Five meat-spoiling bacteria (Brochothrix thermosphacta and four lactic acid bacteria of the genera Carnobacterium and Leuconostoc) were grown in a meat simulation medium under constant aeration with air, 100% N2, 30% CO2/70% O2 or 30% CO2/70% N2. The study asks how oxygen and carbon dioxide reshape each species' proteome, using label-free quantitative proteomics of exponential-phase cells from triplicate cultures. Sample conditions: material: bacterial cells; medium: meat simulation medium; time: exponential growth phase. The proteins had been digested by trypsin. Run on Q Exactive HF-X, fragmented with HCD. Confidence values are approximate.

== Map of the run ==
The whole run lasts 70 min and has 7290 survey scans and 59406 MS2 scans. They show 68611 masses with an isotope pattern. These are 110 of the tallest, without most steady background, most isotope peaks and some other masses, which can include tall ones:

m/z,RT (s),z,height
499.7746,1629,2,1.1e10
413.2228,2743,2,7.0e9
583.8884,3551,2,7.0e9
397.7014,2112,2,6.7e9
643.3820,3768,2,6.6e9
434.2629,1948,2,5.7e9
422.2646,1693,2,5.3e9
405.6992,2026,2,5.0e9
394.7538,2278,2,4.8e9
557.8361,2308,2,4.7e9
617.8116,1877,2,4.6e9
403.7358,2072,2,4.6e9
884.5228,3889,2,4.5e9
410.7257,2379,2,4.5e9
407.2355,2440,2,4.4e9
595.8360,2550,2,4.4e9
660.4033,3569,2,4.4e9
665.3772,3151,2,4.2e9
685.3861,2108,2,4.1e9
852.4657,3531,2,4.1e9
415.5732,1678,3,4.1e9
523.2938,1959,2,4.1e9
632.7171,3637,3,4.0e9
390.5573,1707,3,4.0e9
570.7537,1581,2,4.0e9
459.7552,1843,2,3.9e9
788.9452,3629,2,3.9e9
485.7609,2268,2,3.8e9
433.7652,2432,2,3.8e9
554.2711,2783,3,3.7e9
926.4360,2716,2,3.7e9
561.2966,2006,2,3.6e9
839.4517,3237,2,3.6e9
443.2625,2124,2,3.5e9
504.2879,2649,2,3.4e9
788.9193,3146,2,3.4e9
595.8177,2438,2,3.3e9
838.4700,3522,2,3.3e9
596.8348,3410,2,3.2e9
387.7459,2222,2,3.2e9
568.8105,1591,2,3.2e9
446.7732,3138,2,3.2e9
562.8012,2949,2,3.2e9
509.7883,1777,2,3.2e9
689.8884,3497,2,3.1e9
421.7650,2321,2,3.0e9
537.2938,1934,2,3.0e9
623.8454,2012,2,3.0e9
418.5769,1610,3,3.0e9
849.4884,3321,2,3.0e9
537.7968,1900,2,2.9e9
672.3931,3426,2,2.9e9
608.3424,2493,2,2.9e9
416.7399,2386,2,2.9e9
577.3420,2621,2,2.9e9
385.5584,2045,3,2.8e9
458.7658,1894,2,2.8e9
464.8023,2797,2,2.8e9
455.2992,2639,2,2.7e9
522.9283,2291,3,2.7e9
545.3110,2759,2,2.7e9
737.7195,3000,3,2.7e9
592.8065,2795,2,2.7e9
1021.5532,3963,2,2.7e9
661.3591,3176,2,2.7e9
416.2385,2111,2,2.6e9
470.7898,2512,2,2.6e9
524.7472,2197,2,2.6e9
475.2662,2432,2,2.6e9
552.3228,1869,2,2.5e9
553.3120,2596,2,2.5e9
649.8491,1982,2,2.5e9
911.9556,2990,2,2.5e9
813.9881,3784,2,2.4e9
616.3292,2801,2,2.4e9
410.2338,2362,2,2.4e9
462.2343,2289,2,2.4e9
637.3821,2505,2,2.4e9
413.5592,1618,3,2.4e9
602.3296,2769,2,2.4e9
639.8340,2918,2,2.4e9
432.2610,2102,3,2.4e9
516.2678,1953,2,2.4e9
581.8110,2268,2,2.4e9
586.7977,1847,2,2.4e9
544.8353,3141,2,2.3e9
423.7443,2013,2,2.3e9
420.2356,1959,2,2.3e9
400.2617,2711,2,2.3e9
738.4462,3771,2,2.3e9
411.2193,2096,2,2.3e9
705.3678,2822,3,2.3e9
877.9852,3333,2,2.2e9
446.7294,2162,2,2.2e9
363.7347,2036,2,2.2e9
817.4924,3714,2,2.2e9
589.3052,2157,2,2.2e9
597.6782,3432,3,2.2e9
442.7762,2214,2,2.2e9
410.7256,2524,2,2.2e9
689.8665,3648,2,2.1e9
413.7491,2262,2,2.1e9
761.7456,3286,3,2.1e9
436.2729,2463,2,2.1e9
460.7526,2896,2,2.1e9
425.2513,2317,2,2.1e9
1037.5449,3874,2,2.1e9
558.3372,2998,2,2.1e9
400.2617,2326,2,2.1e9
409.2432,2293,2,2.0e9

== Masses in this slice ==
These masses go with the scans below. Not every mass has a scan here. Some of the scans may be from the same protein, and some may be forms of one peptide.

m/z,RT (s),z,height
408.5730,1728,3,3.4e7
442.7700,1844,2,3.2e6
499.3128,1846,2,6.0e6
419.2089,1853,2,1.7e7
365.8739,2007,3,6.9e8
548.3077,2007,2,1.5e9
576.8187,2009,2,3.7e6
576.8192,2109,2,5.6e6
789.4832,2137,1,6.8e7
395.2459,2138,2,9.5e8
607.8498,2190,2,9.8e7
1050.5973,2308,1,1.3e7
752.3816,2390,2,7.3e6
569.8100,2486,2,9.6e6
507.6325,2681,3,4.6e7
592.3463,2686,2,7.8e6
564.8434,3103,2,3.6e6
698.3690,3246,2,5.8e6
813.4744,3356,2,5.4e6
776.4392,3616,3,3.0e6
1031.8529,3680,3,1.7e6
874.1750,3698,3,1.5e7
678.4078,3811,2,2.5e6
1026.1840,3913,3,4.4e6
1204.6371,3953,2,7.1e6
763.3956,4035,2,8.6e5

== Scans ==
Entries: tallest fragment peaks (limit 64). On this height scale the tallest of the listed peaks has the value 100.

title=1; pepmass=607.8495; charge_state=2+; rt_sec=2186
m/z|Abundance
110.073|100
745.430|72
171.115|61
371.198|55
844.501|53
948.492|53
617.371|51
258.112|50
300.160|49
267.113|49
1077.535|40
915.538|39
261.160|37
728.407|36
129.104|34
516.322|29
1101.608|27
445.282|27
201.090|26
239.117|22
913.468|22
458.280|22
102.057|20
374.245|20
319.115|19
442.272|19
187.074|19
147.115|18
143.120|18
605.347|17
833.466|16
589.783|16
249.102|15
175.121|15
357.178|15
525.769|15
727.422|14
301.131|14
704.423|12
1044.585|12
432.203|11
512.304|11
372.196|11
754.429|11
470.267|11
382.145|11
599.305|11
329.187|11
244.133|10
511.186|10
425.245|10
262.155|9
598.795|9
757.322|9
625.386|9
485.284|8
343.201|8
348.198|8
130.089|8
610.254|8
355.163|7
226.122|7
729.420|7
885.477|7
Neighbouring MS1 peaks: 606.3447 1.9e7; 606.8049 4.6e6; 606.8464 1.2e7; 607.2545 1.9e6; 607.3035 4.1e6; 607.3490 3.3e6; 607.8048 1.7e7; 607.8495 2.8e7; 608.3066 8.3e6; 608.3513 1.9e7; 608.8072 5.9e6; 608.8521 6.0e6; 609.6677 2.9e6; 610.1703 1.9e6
Candidate: LGEAVQTAALNK (0.99)
Fragment ions:
745.43 → y7+
171.12 → b2+
371.20 → b4+
844.50 → y8+
617.37 → y6+
258.11 → int. GEA
300.16 → b3+
915.54 → y9+
261.16 → y2+
728.41 → y7-NH3+
129.10 → y1-H2O+
516.32 → y5+
1101.61 → y11+
445.28 → y4+
201.09 → int. EA
102.06 → Imm-E
374.25 → y3+
442.27 → a5+
187.07 → int. GE
147.12 → y1+
143.12 → a2+
727.42 → y7-H2O+
1044.59 → y10+
372.20 → int. QTAA
470.27 → b5+
329.19 → int. VQT
244.13 → y2-NH3+
343.20 → a4+
130.09 → y1-NH3+
Apparently also in the isolation window: HEDEVFPVSR, 2+, precursor 607.81. Ions: y1+ 175.12, y2+ 262.16, b2+ 267.11, y4+ 458.28, b4+ 511.19, y5+ 605.35, b5+ 610.25, y6+ 704.42, b6+ 757.32, y7+ 833.47, y8+ 948.49, y9+ 1077.54

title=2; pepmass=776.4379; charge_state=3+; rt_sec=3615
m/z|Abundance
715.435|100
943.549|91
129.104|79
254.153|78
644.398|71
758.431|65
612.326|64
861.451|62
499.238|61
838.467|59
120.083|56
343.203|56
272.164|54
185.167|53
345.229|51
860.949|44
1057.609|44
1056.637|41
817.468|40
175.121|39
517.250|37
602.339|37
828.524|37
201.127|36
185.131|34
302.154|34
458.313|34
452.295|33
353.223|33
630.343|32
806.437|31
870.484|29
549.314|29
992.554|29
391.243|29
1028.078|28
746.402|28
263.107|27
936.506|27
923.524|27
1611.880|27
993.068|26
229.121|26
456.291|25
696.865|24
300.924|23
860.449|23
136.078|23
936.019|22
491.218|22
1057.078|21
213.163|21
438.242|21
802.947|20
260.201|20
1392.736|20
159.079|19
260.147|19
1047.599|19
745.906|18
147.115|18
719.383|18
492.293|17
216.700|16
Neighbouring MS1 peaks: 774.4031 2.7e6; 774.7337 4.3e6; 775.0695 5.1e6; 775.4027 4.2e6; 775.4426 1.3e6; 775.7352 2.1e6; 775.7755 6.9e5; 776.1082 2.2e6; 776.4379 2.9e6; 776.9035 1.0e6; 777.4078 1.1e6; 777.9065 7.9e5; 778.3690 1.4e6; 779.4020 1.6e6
Candidate: ASLALMKPQNSEIDIAWLGIR with an M+1 precursor (0.99)
Fragment ions:
715.44 → y6+
943.55 → y8+
254.15 → b3-H2O+
644.40 → y5+
343.20 → b4+
272.16 → b3+
345.23 → y3+
1056.64 → y9+
175.12 → y1+
828.52 → y7+
458.31 → y4+
806.44 → b15++
870.48 → y15++
992.55 → y17++
1028.08 → y18++
923.52 → b9-NH3+
1611.88 → y14+
456.29 → b5+
159.08 → b2+

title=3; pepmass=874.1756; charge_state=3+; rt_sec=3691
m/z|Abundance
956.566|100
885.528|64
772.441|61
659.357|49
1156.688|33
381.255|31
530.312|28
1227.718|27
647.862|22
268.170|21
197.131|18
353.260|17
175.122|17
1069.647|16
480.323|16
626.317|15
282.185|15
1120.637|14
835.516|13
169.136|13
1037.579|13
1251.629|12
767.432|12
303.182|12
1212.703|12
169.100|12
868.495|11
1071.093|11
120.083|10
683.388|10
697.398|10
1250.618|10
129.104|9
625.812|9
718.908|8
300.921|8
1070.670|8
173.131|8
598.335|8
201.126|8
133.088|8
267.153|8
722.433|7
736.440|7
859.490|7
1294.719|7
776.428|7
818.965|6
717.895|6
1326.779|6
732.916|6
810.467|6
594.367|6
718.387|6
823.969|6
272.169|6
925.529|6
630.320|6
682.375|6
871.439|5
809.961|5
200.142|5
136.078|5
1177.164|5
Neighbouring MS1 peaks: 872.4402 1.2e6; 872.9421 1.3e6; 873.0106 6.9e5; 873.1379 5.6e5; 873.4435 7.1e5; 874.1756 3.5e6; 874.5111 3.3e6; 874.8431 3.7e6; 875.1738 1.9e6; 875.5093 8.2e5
Candidate: VPAIVNQLSDKEVASIALIENLQR (0.98)
Fragment ions:
956.57 → y8+
885.53 → y7+
772.44 → y6+
659.36 → y5+
1156.69 → y10+
381.26 → b4+
530.31 → y4+
1227.72 → y11+
647.86 → b12++
268.17 → b3+
197.13 → b2+
353.26 → a4+
175.12 → y1+
1069.65 → y9+
480.32 → b5+
282.19 → int. PAI
1120.64 → y20++
835.52 → b8+
169.14 → a2+
1037.58 → b10+
767.43 → b15-H2O++
303.18 → y2+
1212.70 → y22++
169.10 → int. PA
868.50 → b17++
1071.09 → y19++
697.40 → b13++
173.13 → int. LS-CO
201.13 → int. LS
722.43 → b7+
859.49 → b17-H2O++
1294.72 → b12+
776.43 → b15++
732.92 → b14++
594.37 → b6+
823.97 → b16-H2O++
1177.16 → y21++

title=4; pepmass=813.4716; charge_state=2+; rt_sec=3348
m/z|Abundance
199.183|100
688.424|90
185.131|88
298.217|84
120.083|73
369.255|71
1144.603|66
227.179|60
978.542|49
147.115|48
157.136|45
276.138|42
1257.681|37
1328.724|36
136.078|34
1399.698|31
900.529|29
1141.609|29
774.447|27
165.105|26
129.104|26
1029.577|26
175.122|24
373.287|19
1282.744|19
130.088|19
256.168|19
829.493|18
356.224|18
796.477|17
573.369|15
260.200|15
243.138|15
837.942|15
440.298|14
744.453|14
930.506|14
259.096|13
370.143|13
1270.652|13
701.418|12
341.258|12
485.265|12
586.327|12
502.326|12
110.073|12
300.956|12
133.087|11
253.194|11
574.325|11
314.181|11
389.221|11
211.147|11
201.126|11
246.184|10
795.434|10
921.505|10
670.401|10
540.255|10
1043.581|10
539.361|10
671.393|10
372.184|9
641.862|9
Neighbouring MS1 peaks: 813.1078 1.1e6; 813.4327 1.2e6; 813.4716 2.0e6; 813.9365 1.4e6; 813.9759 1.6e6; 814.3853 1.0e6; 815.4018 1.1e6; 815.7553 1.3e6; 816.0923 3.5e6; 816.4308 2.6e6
Candidate: ALIALDEAQQAELLK (0.99)
Fragment ions:
185.13 → b2+
298.22 → b3+
369.26 → b4+
1144.60 → y10+
147.12 → y1+
157.14 → a2+
1257.68 → y11+
1328.72 → y12+
900.53 → y8+
129.10 → y1-H2O+
1029.58 → y9+
373.29 → y3+
130.09 → y1-NH3+
829.49 → y7+
356.22 → int. ELL
573.37 → y5+
260.20 → y2+
341.26 → a4+
502.33 → y4+

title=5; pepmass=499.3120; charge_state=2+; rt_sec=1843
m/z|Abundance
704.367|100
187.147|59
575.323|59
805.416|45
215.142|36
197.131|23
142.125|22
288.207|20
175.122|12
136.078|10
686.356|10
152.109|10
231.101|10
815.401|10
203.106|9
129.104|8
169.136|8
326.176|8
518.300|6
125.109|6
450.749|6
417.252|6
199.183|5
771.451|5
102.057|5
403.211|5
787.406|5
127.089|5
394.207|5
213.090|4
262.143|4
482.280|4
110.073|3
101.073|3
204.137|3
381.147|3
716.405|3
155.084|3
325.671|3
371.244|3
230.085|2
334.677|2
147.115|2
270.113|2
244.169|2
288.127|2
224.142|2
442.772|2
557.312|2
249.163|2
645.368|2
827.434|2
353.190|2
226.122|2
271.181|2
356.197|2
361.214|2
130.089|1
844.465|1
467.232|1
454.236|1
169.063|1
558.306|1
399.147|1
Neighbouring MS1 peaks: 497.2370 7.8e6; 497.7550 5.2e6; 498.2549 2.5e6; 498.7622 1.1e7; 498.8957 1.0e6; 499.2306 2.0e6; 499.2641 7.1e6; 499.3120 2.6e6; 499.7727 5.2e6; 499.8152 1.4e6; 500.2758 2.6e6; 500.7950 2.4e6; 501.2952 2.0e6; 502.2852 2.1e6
Candidate: LLDKVNAPK (0.90)
Fragment ions:
417.25 → b8-H2O++
199.18 → a2+
771.45 → y7+
147.12 → y1+
244.17 → y2+
442.77 → y8++
130.09 → y1-NH3+

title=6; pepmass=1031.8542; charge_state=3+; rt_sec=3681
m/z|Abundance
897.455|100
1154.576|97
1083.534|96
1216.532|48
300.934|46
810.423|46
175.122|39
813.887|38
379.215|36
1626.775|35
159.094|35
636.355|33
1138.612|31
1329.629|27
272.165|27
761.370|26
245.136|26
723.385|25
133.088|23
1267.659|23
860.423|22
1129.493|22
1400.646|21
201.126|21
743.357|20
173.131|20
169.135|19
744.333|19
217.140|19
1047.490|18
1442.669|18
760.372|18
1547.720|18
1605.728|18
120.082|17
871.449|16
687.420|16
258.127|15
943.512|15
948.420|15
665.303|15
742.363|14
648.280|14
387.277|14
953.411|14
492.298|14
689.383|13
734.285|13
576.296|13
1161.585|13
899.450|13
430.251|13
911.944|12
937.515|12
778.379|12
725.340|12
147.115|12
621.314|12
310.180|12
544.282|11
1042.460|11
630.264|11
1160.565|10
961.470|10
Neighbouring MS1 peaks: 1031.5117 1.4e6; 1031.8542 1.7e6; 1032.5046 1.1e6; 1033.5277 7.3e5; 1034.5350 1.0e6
Candidate: STFNNTIVTLTDM(ox)QGNALAWSSSGSLGFR with an M+2 precursor (0.85) or anything else (0.15)
Fragment ions:
897.46 → y9+
1154.58 → y11+
1083.53 → y10+
810.42 → y8+
175.12 → y1+
379.22 → y3+
159.09 → Imm-W
636.36 → y6+
761.37 → b7-H2O+ isotope
723.39 → y7+
1267.66 → y12+
860.42 → b8-NH3+
201.13 → int. VT
173.13 → int. VT-CO
760.37 → b7-H2O+
120.08 → Imm-F
258.13 → int. AW
665.30 → b6+
648.28 → b6-NH3+
492.30 → y4+
778.38 → b7+
961.47 → b9-NH3+

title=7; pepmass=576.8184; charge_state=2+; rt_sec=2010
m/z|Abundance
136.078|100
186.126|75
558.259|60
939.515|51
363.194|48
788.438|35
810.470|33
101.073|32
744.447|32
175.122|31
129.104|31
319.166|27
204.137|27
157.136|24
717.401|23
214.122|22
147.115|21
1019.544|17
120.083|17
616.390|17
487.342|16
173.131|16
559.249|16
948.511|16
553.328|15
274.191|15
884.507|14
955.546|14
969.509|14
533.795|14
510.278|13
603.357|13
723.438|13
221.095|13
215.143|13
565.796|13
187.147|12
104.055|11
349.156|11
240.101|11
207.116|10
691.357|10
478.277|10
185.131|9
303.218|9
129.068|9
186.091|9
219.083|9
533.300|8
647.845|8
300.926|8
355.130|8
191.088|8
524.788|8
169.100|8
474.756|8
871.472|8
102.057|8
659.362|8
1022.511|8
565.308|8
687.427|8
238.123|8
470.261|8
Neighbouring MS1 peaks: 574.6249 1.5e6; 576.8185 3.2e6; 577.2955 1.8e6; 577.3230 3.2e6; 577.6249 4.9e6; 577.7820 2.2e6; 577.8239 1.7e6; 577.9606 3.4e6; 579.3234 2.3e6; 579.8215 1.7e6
Candidate: NVESGIAH(cam)IR (0.70) or anything else (0.30)
Fragment ions:
186.13 → a2+
939.52 → y8+
810.47 → y7+
175.12 → y1+
214.12 → b2+
553.33 → y4+
723.44 → y6+
102.06 → Imm-E
470.26 → y8++

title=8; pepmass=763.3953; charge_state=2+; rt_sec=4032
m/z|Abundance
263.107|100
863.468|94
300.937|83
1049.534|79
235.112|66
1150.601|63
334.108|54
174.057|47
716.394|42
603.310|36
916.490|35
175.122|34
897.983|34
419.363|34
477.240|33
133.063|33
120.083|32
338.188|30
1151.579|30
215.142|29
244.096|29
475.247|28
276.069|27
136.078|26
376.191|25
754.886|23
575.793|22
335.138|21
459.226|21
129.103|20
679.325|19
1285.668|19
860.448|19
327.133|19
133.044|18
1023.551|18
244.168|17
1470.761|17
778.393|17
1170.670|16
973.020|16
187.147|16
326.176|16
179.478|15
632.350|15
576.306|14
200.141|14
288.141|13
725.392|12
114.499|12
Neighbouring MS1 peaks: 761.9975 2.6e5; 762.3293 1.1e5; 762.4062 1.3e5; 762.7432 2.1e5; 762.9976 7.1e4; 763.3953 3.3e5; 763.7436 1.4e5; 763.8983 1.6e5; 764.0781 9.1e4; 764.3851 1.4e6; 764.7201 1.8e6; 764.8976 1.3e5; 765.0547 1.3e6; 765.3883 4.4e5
Candidate: DFLTWFLQHYR (0.99)
Fragment ions:
263.11 → b2+
863.47 → y6+
1049.53 → y7+
235.11 → a2+
1150.60 → y8+
716.39 → y5+
603.31 → y4+
175.12 → y1+
477.24 → b4+
120.08 → Imm-F
338.19 → y2+
215.14 → int. LT
475.25 → y3+
136.08 → Imm-Y
376.19 → b3+
754.89 → precursor-NH3++
575.79 → y8++
459.23 → b4-H2O+
187.15 → int. LT-CO
632.35 → y9++
288.14 → int. TW

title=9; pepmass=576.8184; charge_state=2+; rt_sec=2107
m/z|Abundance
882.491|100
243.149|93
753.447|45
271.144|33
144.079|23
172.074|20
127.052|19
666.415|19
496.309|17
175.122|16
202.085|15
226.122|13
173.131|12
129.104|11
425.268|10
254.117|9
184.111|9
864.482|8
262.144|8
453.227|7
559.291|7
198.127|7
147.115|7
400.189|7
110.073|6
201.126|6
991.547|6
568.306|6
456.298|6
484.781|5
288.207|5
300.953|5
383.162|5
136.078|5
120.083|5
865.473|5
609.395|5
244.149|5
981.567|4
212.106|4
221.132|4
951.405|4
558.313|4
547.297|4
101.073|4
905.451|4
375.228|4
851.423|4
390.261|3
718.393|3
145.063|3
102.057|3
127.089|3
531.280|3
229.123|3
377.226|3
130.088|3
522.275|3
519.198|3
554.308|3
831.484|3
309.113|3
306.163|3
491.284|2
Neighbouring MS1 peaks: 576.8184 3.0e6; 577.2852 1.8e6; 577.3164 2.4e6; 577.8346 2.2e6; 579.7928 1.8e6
Candidate: (cam)-NVESGIAHIR (0.80) or anything else (0.20)
Fragment ions:
882.49 → y8+
243.15 → a2+
753.45 → y7+
271.14 → b2+
144.08 → a1+
172.07 → b1+
127.05 → int. SG-H2O
666.42 → y6+
496.31 → y4+
175.12 → y1+
425.27 → y3+
254.12 → b2-NH3+
864.48 → y8-H2O+
400.19 → b3+
110.07 → Imm-H
201.13 → int. VE-CO
568.31 → precursor-NH3++
288.21 → y2+
383.16 → b3-NH3+
865.47 → y8-NH3+
609.40 → y5+
244.15 → a2+ isotope
981.57 → y9+
145.06 → int. SG
102.06 → Imm-E
229.12 → int. VE
377.23 → y7++
491.28 → y9++

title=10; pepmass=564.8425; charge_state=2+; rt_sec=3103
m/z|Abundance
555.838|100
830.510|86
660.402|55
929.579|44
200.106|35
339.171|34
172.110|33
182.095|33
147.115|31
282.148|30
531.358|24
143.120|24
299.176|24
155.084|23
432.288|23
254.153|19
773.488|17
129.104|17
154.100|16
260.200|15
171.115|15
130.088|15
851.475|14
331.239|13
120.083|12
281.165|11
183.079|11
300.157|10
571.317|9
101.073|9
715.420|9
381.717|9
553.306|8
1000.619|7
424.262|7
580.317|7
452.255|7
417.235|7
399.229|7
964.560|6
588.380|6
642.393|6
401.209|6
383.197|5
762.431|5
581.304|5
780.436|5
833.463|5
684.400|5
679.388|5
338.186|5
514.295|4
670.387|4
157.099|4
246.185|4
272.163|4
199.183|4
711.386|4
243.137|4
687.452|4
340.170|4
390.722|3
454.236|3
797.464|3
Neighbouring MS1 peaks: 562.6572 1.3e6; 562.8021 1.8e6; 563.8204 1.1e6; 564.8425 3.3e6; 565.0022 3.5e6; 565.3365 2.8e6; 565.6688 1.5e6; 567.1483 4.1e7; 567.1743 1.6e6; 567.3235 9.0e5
Candidate: QAVGLEVTAIK (0.99)
Fragment ions:
555.84 → precursor-H2O++
830.51 → y8+
660.40 → y6+
929.58 → y9+
200.11 → b2+
339.17 → b4-NH3+
172.11 → a2+
182.10 → b2-H2O+
147.12 → y1+
282.15 → b3-NH3+
531.36 → y5+
143.12 → int. AV-CO
299.18 → b3+
432.29 → y4+
254.15 → int. VTA-H2O
773.49 → y7+
129.10 → y1-H2O+
260.20 → y2+
171.12 → int. AV
130.09 → y1-NH3+
851.48 → b9-H2O+
331.24 → y3+
281.17 → b3-H2O+
183.08 → b2-NH3+
300.16 → int. GLE
101.07 → a1+
1000.62 → y10+
580.32 → b6-H2O+
452.26 → b5-NH3+
399.23 → int. VGLE
964.56 → b10-H2O+
642.39 → y6-H2O+
401.21 → int. EVTA
581.30 → b6-NH3+
780.44 → b8-H2O+
679.39 → b7-H2O+
338.19 → b4-H2O+
157.10 → int. VG
272.16 → int. VTA
243.14 → int. LE

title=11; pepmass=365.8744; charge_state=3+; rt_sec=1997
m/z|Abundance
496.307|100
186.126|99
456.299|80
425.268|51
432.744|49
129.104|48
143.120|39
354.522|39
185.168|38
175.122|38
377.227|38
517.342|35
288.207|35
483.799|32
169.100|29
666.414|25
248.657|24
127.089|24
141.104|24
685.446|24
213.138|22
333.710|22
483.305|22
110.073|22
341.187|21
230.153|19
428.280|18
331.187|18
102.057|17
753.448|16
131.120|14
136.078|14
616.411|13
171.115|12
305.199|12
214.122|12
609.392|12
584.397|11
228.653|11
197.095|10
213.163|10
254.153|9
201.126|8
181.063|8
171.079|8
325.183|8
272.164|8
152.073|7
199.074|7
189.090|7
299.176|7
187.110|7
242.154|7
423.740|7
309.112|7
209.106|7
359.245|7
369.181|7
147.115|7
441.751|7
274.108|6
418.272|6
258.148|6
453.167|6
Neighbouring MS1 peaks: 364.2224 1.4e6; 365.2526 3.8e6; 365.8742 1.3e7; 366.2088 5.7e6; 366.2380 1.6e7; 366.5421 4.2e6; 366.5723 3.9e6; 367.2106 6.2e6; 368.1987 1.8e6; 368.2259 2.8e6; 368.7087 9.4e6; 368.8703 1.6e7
Candidate: NVESGIAHIR (0.99)
Fragment ions:
496.31 → y4+
186.13 → a2+
425.27 → y3+
432.74 → y8-H2O++
143.12 → int. GI-CO
175.12 → y1+
377.23 → y7++
288.21 → y2+
666.41 → y6+
248.66 → y4++
213.14 → y3++
333.71 → y6++
110.07 → Imm-H
102.06 → Imm-E
753.45 → y7+
171.12 → int. GI
305.20 → y5++
214.12 → b2+
609.39 → y5+
197.10 → b2-NH3+
242.15 → int. GIA
209.11 → int. AH
441.75 → y8++
274.11 → int. ESG
258.15 → int. SGI

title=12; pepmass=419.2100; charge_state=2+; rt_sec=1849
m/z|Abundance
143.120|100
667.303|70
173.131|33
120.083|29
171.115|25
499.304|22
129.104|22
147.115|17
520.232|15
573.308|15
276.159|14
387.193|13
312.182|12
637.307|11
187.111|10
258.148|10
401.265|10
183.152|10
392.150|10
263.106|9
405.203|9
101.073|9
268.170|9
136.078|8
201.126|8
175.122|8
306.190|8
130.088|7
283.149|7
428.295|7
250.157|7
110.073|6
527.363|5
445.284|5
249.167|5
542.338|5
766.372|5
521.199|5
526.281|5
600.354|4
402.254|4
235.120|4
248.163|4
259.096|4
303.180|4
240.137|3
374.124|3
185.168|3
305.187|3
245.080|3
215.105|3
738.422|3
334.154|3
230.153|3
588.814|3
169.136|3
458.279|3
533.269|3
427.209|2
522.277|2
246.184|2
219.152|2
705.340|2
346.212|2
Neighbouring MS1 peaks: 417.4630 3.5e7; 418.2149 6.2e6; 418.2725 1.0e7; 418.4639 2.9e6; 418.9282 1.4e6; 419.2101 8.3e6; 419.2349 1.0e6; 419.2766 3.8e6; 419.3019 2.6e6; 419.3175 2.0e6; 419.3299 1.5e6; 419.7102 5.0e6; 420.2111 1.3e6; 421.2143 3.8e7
Candidate: AVFDEEK (0.99)
Fragment ions:
143.12 → a2+
667.30 → y5+
120.08 → Imm-F
171.12 → b2+
129.10 → y1-H2O+
147.12 → y1+
520.23 → y4+
276.16 → y2+
387.19 → y3-H2O+
258.15 → y2-H2O+
392.15 → int. FDE
263.11 → int. FD
405.20 → y3+
130.09 → y1-NH3+
766.37 → y6+
521.20 → int. FDEE
259.10 → int. EE
374.12 → int. DEE
245.08 → int. DE
334.15 → y5++

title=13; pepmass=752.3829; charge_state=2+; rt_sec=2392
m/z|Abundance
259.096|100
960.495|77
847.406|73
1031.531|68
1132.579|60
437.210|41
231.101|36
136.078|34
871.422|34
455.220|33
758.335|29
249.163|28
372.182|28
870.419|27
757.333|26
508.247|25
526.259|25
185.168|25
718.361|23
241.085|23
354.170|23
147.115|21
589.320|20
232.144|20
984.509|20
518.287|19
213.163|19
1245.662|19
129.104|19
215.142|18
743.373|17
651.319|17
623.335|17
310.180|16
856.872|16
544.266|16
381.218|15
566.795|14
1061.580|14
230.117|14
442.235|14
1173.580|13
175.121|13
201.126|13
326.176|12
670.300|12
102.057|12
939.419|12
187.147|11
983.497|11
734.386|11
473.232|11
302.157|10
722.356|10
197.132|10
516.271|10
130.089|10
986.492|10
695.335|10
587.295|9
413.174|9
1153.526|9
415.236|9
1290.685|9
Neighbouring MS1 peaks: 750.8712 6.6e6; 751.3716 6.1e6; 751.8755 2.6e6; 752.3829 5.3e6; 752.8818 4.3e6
Candidate: EELTAIEEAHAYK (0.99)
Fragment ions:
259.10 → b2+
960.50 → y8+
847.41 → y7+
1031.53 → y9+
1132.58 → y10+
231.10 → a2+
136.08 → Imm-Y
455.22 → b4-H2O+
372.18 → b3+
526.26 → b5-H2O+
718.36 → y6+
241.09 → b2-H2O+
354.17 → b3-H2O+
147.12 → y1+
589.32 → y5+
1245.66 → y11+
129.10 → y1-H2O+
215.14 → int. LT
743.37 → precursor-H2O++
623.34 → y11++
310.18 → y2+
544.27 → b5+
381.22 → y3+
566.80 → y10++
102.06 → a1+
187.15 → int. LT-CO
473.23 → b4+
197.13 → int. LT-H2O
516.27 → y9++
130.09 → y1-NH3+

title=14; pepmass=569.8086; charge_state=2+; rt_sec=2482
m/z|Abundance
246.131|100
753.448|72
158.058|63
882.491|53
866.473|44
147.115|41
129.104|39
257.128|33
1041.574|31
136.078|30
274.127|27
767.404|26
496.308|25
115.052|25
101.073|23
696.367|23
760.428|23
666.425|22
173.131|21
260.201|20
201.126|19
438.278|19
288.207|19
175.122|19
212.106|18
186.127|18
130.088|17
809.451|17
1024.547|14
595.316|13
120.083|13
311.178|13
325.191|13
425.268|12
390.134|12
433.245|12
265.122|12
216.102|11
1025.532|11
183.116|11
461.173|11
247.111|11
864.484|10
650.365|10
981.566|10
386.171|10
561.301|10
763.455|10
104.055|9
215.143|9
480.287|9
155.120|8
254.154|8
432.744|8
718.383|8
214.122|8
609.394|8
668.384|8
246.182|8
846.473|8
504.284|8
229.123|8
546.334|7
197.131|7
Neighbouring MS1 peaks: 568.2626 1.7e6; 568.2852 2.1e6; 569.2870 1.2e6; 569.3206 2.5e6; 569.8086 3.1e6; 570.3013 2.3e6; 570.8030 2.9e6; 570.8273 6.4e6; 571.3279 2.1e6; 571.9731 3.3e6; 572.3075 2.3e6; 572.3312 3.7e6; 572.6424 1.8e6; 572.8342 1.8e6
Compared with scan 11, this peptide measures about 43.00 Da heavier. The peaks in common include scan 11's y1+, y2+, y3+, y4+, y5+ and y7+. Shifted by that mass: that scan's b2+ to 257.13.
Candidate: (carb)-NVESGIAHIR (0.90)
Fragment ions:
753.45 → y7+
158.06 → b1+
882.49 → y8+
257.13 → b2+
496.31 → y4+
288.21 → y2+
175.12 → y1+
425.27 → y3+
864.48 → y8-H2O+
981.57 → y9+
386.17 → b3+
561.30 → precursor-NH3++
432.74 → y8-H2O++
609.39 → y5+

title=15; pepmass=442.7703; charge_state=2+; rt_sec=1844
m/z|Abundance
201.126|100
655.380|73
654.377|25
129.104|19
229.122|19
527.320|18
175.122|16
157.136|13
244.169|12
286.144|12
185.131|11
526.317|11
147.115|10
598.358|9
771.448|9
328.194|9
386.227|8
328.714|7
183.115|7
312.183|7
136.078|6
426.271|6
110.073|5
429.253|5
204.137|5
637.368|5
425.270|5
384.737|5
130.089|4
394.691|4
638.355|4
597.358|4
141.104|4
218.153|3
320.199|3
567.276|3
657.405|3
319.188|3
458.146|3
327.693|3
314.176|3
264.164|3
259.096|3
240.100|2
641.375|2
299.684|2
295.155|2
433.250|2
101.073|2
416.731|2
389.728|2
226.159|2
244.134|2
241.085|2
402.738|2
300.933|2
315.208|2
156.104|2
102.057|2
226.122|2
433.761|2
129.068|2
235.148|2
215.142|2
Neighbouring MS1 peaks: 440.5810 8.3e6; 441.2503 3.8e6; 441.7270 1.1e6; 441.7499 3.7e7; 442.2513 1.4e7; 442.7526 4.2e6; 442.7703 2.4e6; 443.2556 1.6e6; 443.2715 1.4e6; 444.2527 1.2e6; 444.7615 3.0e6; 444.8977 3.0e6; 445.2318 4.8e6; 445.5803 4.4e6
Against scan 5, the neutral mass is about 113.08 Da lighter. The two peak together, so the shorter may have broken off the longer in the ion source. Recurring here: scan 5's y1+, y2+ and y7+. Shifted by that mass, divided by the ion's charge: scan 5's y8++ to 386.23 (y7++ here).
Candidate: LDKVNAPK (0.99)
Fragment ions:
201.13 → a2+
129.10 → y1-H2O+
229.12 → b2+
244.17 → y2+
147.12 → y1+
771.45 → y7+
386.23 → y7++
328.71 → y6++
312.18 → b6-H2O++
429.25 → y4+
130.09 → y1-NH3+
320.20 → y6-NH3++
641.38 → b6+
226.16 → y2-H2O+
315.21 → y3+
433.76 → precursor-H2O++

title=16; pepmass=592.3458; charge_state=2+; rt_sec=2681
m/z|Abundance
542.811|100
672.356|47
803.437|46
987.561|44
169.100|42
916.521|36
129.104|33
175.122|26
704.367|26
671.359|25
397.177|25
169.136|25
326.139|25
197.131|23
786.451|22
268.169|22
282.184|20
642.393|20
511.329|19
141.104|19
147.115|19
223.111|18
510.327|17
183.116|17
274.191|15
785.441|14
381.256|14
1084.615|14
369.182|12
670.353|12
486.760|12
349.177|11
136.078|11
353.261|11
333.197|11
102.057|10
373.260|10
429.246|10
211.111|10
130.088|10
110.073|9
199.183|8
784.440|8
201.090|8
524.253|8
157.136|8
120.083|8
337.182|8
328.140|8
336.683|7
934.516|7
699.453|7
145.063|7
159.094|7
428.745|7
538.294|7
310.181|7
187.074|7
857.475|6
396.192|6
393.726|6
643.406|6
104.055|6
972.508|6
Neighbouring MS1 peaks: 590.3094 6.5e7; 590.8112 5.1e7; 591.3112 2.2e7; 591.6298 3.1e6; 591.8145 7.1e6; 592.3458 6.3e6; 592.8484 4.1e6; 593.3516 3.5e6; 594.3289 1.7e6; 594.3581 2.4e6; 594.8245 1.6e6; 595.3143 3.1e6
Relative to scan 3, the neutral mass is about 1436.83 Da lighter. The peaks in common include scan 3's b2+, b3+ and b4+.
Candidate: VPAIVNQLSDK (0.99)
Fragment ions:
542.81 → y10++
803.44 → y7+
987.56 → y9+
916.52 → y8+
129.10 → y1-H2O+
704.37 → y6+
169.14 → a2+
197.13 → b2+
268.17 → b3+
282.18 → int. PAI
147.12 → y1+
381.26 → b4+
1084.62 → y10+
349.18 → y3+
353.26 → a4+
130.09 → y1-NH3+

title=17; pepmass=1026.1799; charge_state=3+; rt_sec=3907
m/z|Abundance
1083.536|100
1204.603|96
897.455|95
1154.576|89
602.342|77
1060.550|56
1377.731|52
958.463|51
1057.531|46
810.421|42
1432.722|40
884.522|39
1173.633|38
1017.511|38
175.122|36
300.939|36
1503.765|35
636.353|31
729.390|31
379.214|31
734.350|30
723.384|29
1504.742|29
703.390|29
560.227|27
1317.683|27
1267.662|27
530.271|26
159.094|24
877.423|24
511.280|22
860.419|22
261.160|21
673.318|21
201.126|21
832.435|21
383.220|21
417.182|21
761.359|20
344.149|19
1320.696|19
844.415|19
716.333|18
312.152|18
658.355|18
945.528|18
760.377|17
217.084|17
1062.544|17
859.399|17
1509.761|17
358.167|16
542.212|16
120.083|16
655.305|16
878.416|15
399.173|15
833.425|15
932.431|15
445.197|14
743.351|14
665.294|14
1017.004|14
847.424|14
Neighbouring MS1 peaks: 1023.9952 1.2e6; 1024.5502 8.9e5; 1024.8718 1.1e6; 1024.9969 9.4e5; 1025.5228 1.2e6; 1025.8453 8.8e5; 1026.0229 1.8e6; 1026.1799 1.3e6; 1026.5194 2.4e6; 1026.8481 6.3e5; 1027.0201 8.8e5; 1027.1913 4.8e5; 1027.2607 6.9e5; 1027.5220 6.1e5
Candidate: STFNNTIVTLTDMQGNALAWSSSGSLGFR with an M+1 precursor (0.80) or STFNNTIVTLTDMQ(deam)GNALAWSSSGSLGFR (0.05) or anything else (0.15)
The extra dalton could be deamidation or an isotope peak.
Fragment ions for the first candidate:
1083.54 → y10+
897.46 → y9+
1154.58 → y11+
810.42 → y8+
175.12 → y1+
636.35 → y6+
379.21 → y3+
723.38 → y7+
1267.66 → y12+
159.09 → Imm-W
860.42 → b8-NH3+
761.36 → b7-NH3+
1320.70 → y13-H2O+
760.38 → b7-H2O+
1509.76 → y15+
120.08 → Imm-F
665.29 → b6+

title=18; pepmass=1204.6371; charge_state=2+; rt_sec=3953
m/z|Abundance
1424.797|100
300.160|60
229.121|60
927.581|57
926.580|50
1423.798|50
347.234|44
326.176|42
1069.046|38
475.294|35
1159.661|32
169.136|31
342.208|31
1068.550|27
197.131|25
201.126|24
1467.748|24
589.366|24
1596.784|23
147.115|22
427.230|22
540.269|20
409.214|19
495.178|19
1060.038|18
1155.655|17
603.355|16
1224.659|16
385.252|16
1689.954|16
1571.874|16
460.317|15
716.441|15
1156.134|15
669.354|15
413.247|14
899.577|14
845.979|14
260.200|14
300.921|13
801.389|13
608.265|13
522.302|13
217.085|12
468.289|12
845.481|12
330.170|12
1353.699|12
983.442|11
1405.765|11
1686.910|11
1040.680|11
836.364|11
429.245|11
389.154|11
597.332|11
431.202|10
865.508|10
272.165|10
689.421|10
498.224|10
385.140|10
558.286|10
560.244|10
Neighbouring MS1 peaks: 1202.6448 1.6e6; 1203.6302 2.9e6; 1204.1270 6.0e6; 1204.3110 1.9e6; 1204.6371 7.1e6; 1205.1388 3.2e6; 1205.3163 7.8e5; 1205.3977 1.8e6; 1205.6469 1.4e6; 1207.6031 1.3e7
Candidate: TGIPVETIENETEEYIEISIK with an M+1 precursor (0.99)
Fragment ions:
347.23 → y3+
326.18 → int. PVE
1069.05 → y18++ isotope
1068.55 → y18++
1467.75 → y12+
589.37 → y5+
1596.78 → y13+
147.12 → y1+
1060.04 → y18-NH3++
1224.66 → y10+
460.32 → y4+
669.35 → int. PVETIE
260.20 → y2+
468.29 → b5+
330.17 → int. VET
1353.70 → y11+
597.33 → b6+
865.51 → y7+
272.17 → b3+

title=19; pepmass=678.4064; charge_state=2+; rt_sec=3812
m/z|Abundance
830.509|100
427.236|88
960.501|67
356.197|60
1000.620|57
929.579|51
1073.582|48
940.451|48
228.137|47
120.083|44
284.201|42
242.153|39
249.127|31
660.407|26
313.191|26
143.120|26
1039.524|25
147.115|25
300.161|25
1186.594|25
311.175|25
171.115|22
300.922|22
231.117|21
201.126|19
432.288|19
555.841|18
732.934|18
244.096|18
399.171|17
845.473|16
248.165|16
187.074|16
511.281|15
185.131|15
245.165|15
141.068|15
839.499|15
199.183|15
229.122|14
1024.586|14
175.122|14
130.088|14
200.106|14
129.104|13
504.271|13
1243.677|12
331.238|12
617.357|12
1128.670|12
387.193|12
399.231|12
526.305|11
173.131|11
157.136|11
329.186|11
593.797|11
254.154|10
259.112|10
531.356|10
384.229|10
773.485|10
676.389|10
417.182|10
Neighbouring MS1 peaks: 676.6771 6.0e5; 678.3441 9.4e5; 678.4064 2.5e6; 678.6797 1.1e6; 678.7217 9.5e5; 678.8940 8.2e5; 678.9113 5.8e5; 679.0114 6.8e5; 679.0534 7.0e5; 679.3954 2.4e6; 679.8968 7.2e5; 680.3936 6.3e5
Against scan 10, this peptide measures about 227.13 Da heavier. The peaks in common include that scan's y3+, y4+, y5+, y6+, y7+, y8+, y9+ and y10+. Moved by the same mass: that scan's b2+ to 427.24 (b4+ here), b3+ to 526.31 (b5+ here).
Candidate: (carb)-ALQAVGLEVTAIK (0.85) or anything else (0.15)
Fragment ions:
830.51 → y8+
427.24 → b4+
356.20 → b3+
1000.62 → y10+
929.58 → y9+
228.14 → b2+
660.41 → y6+
313.19 → int. LQA
147.12 → y1+
300.16 → int. GLE
432.29 → y4+
555.84 → y11-H2O++
130.09 → y1-NH3+
129.10 → y1-H2O+
331.24 → y3+
1128.67 → y11+
399.23 → int. VGLE
526.31 → b5+
531.36 → y5+
773.49 → y7+

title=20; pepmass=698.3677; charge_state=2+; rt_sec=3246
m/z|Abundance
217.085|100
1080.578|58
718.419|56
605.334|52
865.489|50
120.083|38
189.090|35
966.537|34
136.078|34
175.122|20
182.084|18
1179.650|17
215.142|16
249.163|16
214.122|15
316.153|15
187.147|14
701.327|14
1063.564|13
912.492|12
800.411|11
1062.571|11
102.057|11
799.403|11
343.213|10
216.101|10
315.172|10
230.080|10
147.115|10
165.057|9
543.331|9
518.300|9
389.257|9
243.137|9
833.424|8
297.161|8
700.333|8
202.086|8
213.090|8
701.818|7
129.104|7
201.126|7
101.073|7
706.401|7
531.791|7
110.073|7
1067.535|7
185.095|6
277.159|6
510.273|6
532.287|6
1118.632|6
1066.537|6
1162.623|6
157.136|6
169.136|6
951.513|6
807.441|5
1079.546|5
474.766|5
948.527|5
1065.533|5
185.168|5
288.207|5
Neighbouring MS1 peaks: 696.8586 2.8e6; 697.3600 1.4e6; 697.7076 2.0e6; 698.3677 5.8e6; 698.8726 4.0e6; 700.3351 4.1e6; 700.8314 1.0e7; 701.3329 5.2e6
Candidate: SEVNTFISETLR (0.99)
Fragment ions:
217.09 → b2+
1080.58 → y9+
718.42 → y6+
605.33 → y5+
865.49 → y7+
120.08 → Imm-F
189.09 → a2+
966.54 → y8+
175.12 → y1+
1179.65 → y10+
215.14 → int. TL
214.12 → int. VN
316.15 → b3+
187.15 → int. TL-CO
1063.56 → y9-NH3+
1062.57 → y9-H2O+
102.06 → Imm-E
216.10 → int. NT
315.17 → int. VNT
518.30 → y4+
389.26 → y3+
297.16 → int. VNT-H2O
201.13 → int. IS
531.79 → y9-H2O++
532.29 → y9-NH3++
1162.62 → y10-NH3+
474.77 → y8-H2O++
948.53 → y8-H2O+
288.21 → y2+

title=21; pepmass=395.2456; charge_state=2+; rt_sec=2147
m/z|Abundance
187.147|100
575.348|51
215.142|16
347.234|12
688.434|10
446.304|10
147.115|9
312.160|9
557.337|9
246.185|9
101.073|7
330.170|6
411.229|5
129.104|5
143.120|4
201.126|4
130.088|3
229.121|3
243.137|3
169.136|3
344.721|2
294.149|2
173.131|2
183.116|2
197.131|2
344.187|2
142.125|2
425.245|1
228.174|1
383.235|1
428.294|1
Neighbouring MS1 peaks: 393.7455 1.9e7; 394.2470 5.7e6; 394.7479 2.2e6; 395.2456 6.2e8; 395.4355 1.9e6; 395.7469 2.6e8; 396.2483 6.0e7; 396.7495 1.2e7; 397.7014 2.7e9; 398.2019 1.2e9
Candidate: TLEVTVK (0.99)
Fragment ions:
187.15 → a2+
575.35 → y5+
215.14 → b2+
347.23 → y3+
688.43 → y6+
446.30 → y4+
147.12 → y1+
312.16 → int. EVT-H2O
557.34 → y5-H2O+
246.19 → y2+
330.17 → int. EVT
129.10 → y1-H2O+
201.13 → int. VT
130.09 → y1-NH3+
229.12 → int. EV
243.14 → int. LE
344.72 → y6++
173.13 → int. VT-CO
183.12 → int. VT-H2O
197.13 → b2-H2O+
344.19 → b3+
425.25 → b4-H2O+
228.17 → y2-H2O+
428.29 → y4-H2O+

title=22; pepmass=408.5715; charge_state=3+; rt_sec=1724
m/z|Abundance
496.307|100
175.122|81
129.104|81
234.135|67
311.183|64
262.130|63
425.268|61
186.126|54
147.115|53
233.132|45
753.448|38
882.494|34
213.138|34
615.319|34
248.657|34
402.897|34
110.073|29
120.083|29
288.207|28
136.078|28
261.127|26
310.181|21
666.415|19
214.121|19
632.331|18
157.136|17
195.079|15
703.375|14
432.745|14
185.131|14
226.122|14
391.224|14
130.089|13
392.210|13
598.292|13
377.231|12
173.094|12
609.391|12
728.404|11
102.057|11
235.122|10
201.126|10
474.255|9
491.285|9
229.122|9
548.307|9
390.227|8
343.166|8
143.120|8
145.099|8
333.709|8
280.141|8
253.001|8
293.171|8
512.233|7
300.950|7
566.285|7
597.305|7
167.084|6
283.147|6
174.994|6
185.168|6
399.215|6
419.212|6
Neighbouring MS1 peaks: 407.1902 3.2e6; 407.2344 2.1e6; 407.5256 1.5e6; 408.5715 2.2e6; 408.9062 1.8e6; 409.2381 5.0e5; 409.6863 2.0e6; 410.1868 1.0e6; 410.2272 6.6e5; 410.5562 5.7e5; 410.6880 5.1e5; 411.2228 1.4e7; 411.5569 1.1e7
Compared with scan 11, this peptide measures about 128.09 Da heavier. Recurring here: that scan's y3++, y4+, y4++, y5+, y6+, y6++, y7+ and y7++.
Candidate: KNVESGIAHIR (0.99)
Fragment ions:
496.31 → y4+
175.12 → y1+
425.27 → y3+
186.13 → int. NV-CO
753.45 → y7+
882.49 → y8+
213.14 → y3++
615.32 → b6+
248.66 → y4++
402.90 → precursor-NH3+++
110.07 → Imm-H
288.21 → y2+
666.42 → y6+
214.12 → int. NV
157.14 → int. IA-CO
432.75 → y8-H2O++
185.13 → int. IA
226.12 → b2-NH3+
391.22 → b8-H2O++
598.29 → b6-NH3+
377.23 → y7++
609.39 → y5+
728.40 → b7+
102.06 → Imm-E
201.13 → int. VE-CO
491.29 → y9++
229.12 → int. VE
548.31 → y10++
343.17 → int. NVE
333.71 → y6++
597.31 → b6-H2O+

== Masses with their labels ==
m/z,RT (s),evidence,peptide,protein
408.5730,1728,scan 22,KNVESGIAHIR,rpsK
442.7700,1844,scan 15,LDKVNAPK,noc
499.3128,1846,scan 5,LLDKVNAPK,noc
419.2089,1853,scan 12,AVFDEEK,noc
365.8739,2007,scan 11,NVESGIAHIR,rpsK
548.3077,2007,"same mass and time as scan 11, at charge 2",NVESGIAHIR,rpsK
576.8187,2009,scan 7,NVESGIAH(cam)IR (uncertain),"rpsK, if the peptide is right"
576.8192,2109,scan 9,(cam)-NVESGIAHIR (uncertain),"rpsK, if the peptide is right"
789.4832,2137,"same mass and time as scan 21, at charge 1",TLEVTVK,rpsK
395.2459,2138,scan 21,TLEVTVK,rpsK
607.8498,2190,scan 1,LGEAVQTAALNK,noc
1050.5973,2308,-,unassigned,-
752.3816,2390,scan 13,EELTAIEEAHAYK,noc
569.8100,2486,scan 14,(carb)-NVESGIAHIR,rpsK
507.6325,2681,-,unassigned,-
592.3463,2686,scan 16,VPAIVNQLSDK,noc
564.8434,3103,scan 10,QAVGLEVTAIK,rpsK
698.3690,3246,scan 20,SEVNTFISETLR,IDEAL domain-containing protein (A0A291BZS6)
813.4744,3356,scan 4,ALIALDEAQQAELLK,noc
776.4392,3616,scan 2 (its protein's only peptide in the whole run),ASLALMKPQNSEIDIAWLGIR with an M+1 precursor,Sigma factor regulator C-terminal domain-containing protein (A0A1D2LK05) (rests on one peptide)
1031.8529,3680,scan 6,STFNNTIVTLTDM(ox)QGNALAWSSSGSLGFR with an M+2 precursor,rpsK
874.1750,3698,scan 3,VPAIVNQLSDKEVASIALIENLQR,noc
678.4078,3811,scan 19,(carb)-ALQAVGLEVTAIK,rpsK
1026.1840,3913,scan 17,STFNNTIVTLTDMQGNALAWSSSGSLGFR with an M+1 precursor (uncertain),rpsK
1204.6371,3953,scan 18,TGIPVETIENETEEYIEISIK with an M+1 precursor,noc
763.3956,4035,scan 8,DFLTWFLQHYR,IDEAL domain-containing protein (A0A291BZS6)

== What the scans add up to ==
- Scans 1, 3, 4, 5, 12, 13, 15, 16 and 18: 9 peptides of DNA-binding protein Spo0J-like (noc, A0A1D2JYU8). These scans cover residues 48-54, 101-137, 170-181, 190-204, 223-231 and 257-277 of its 282 residues.
- Scans 6, 10, 11, 14, 17, 19, 21 and 22: 6 peptides of Small ribosomal subunit protein uS11 (rpsK, A0A1D2KGU2). These scans cover residues 14-53, 81-87 and 99-111 of its 129 residues. Scans 7 and 9 may belong here too.
- Scans 8 and 20: 2 peptides of IDEAL domain-containing protein (CNY62_09900, A0A291BZS6). These scans cover residues 11-21 and 132-143 of its 183 residues.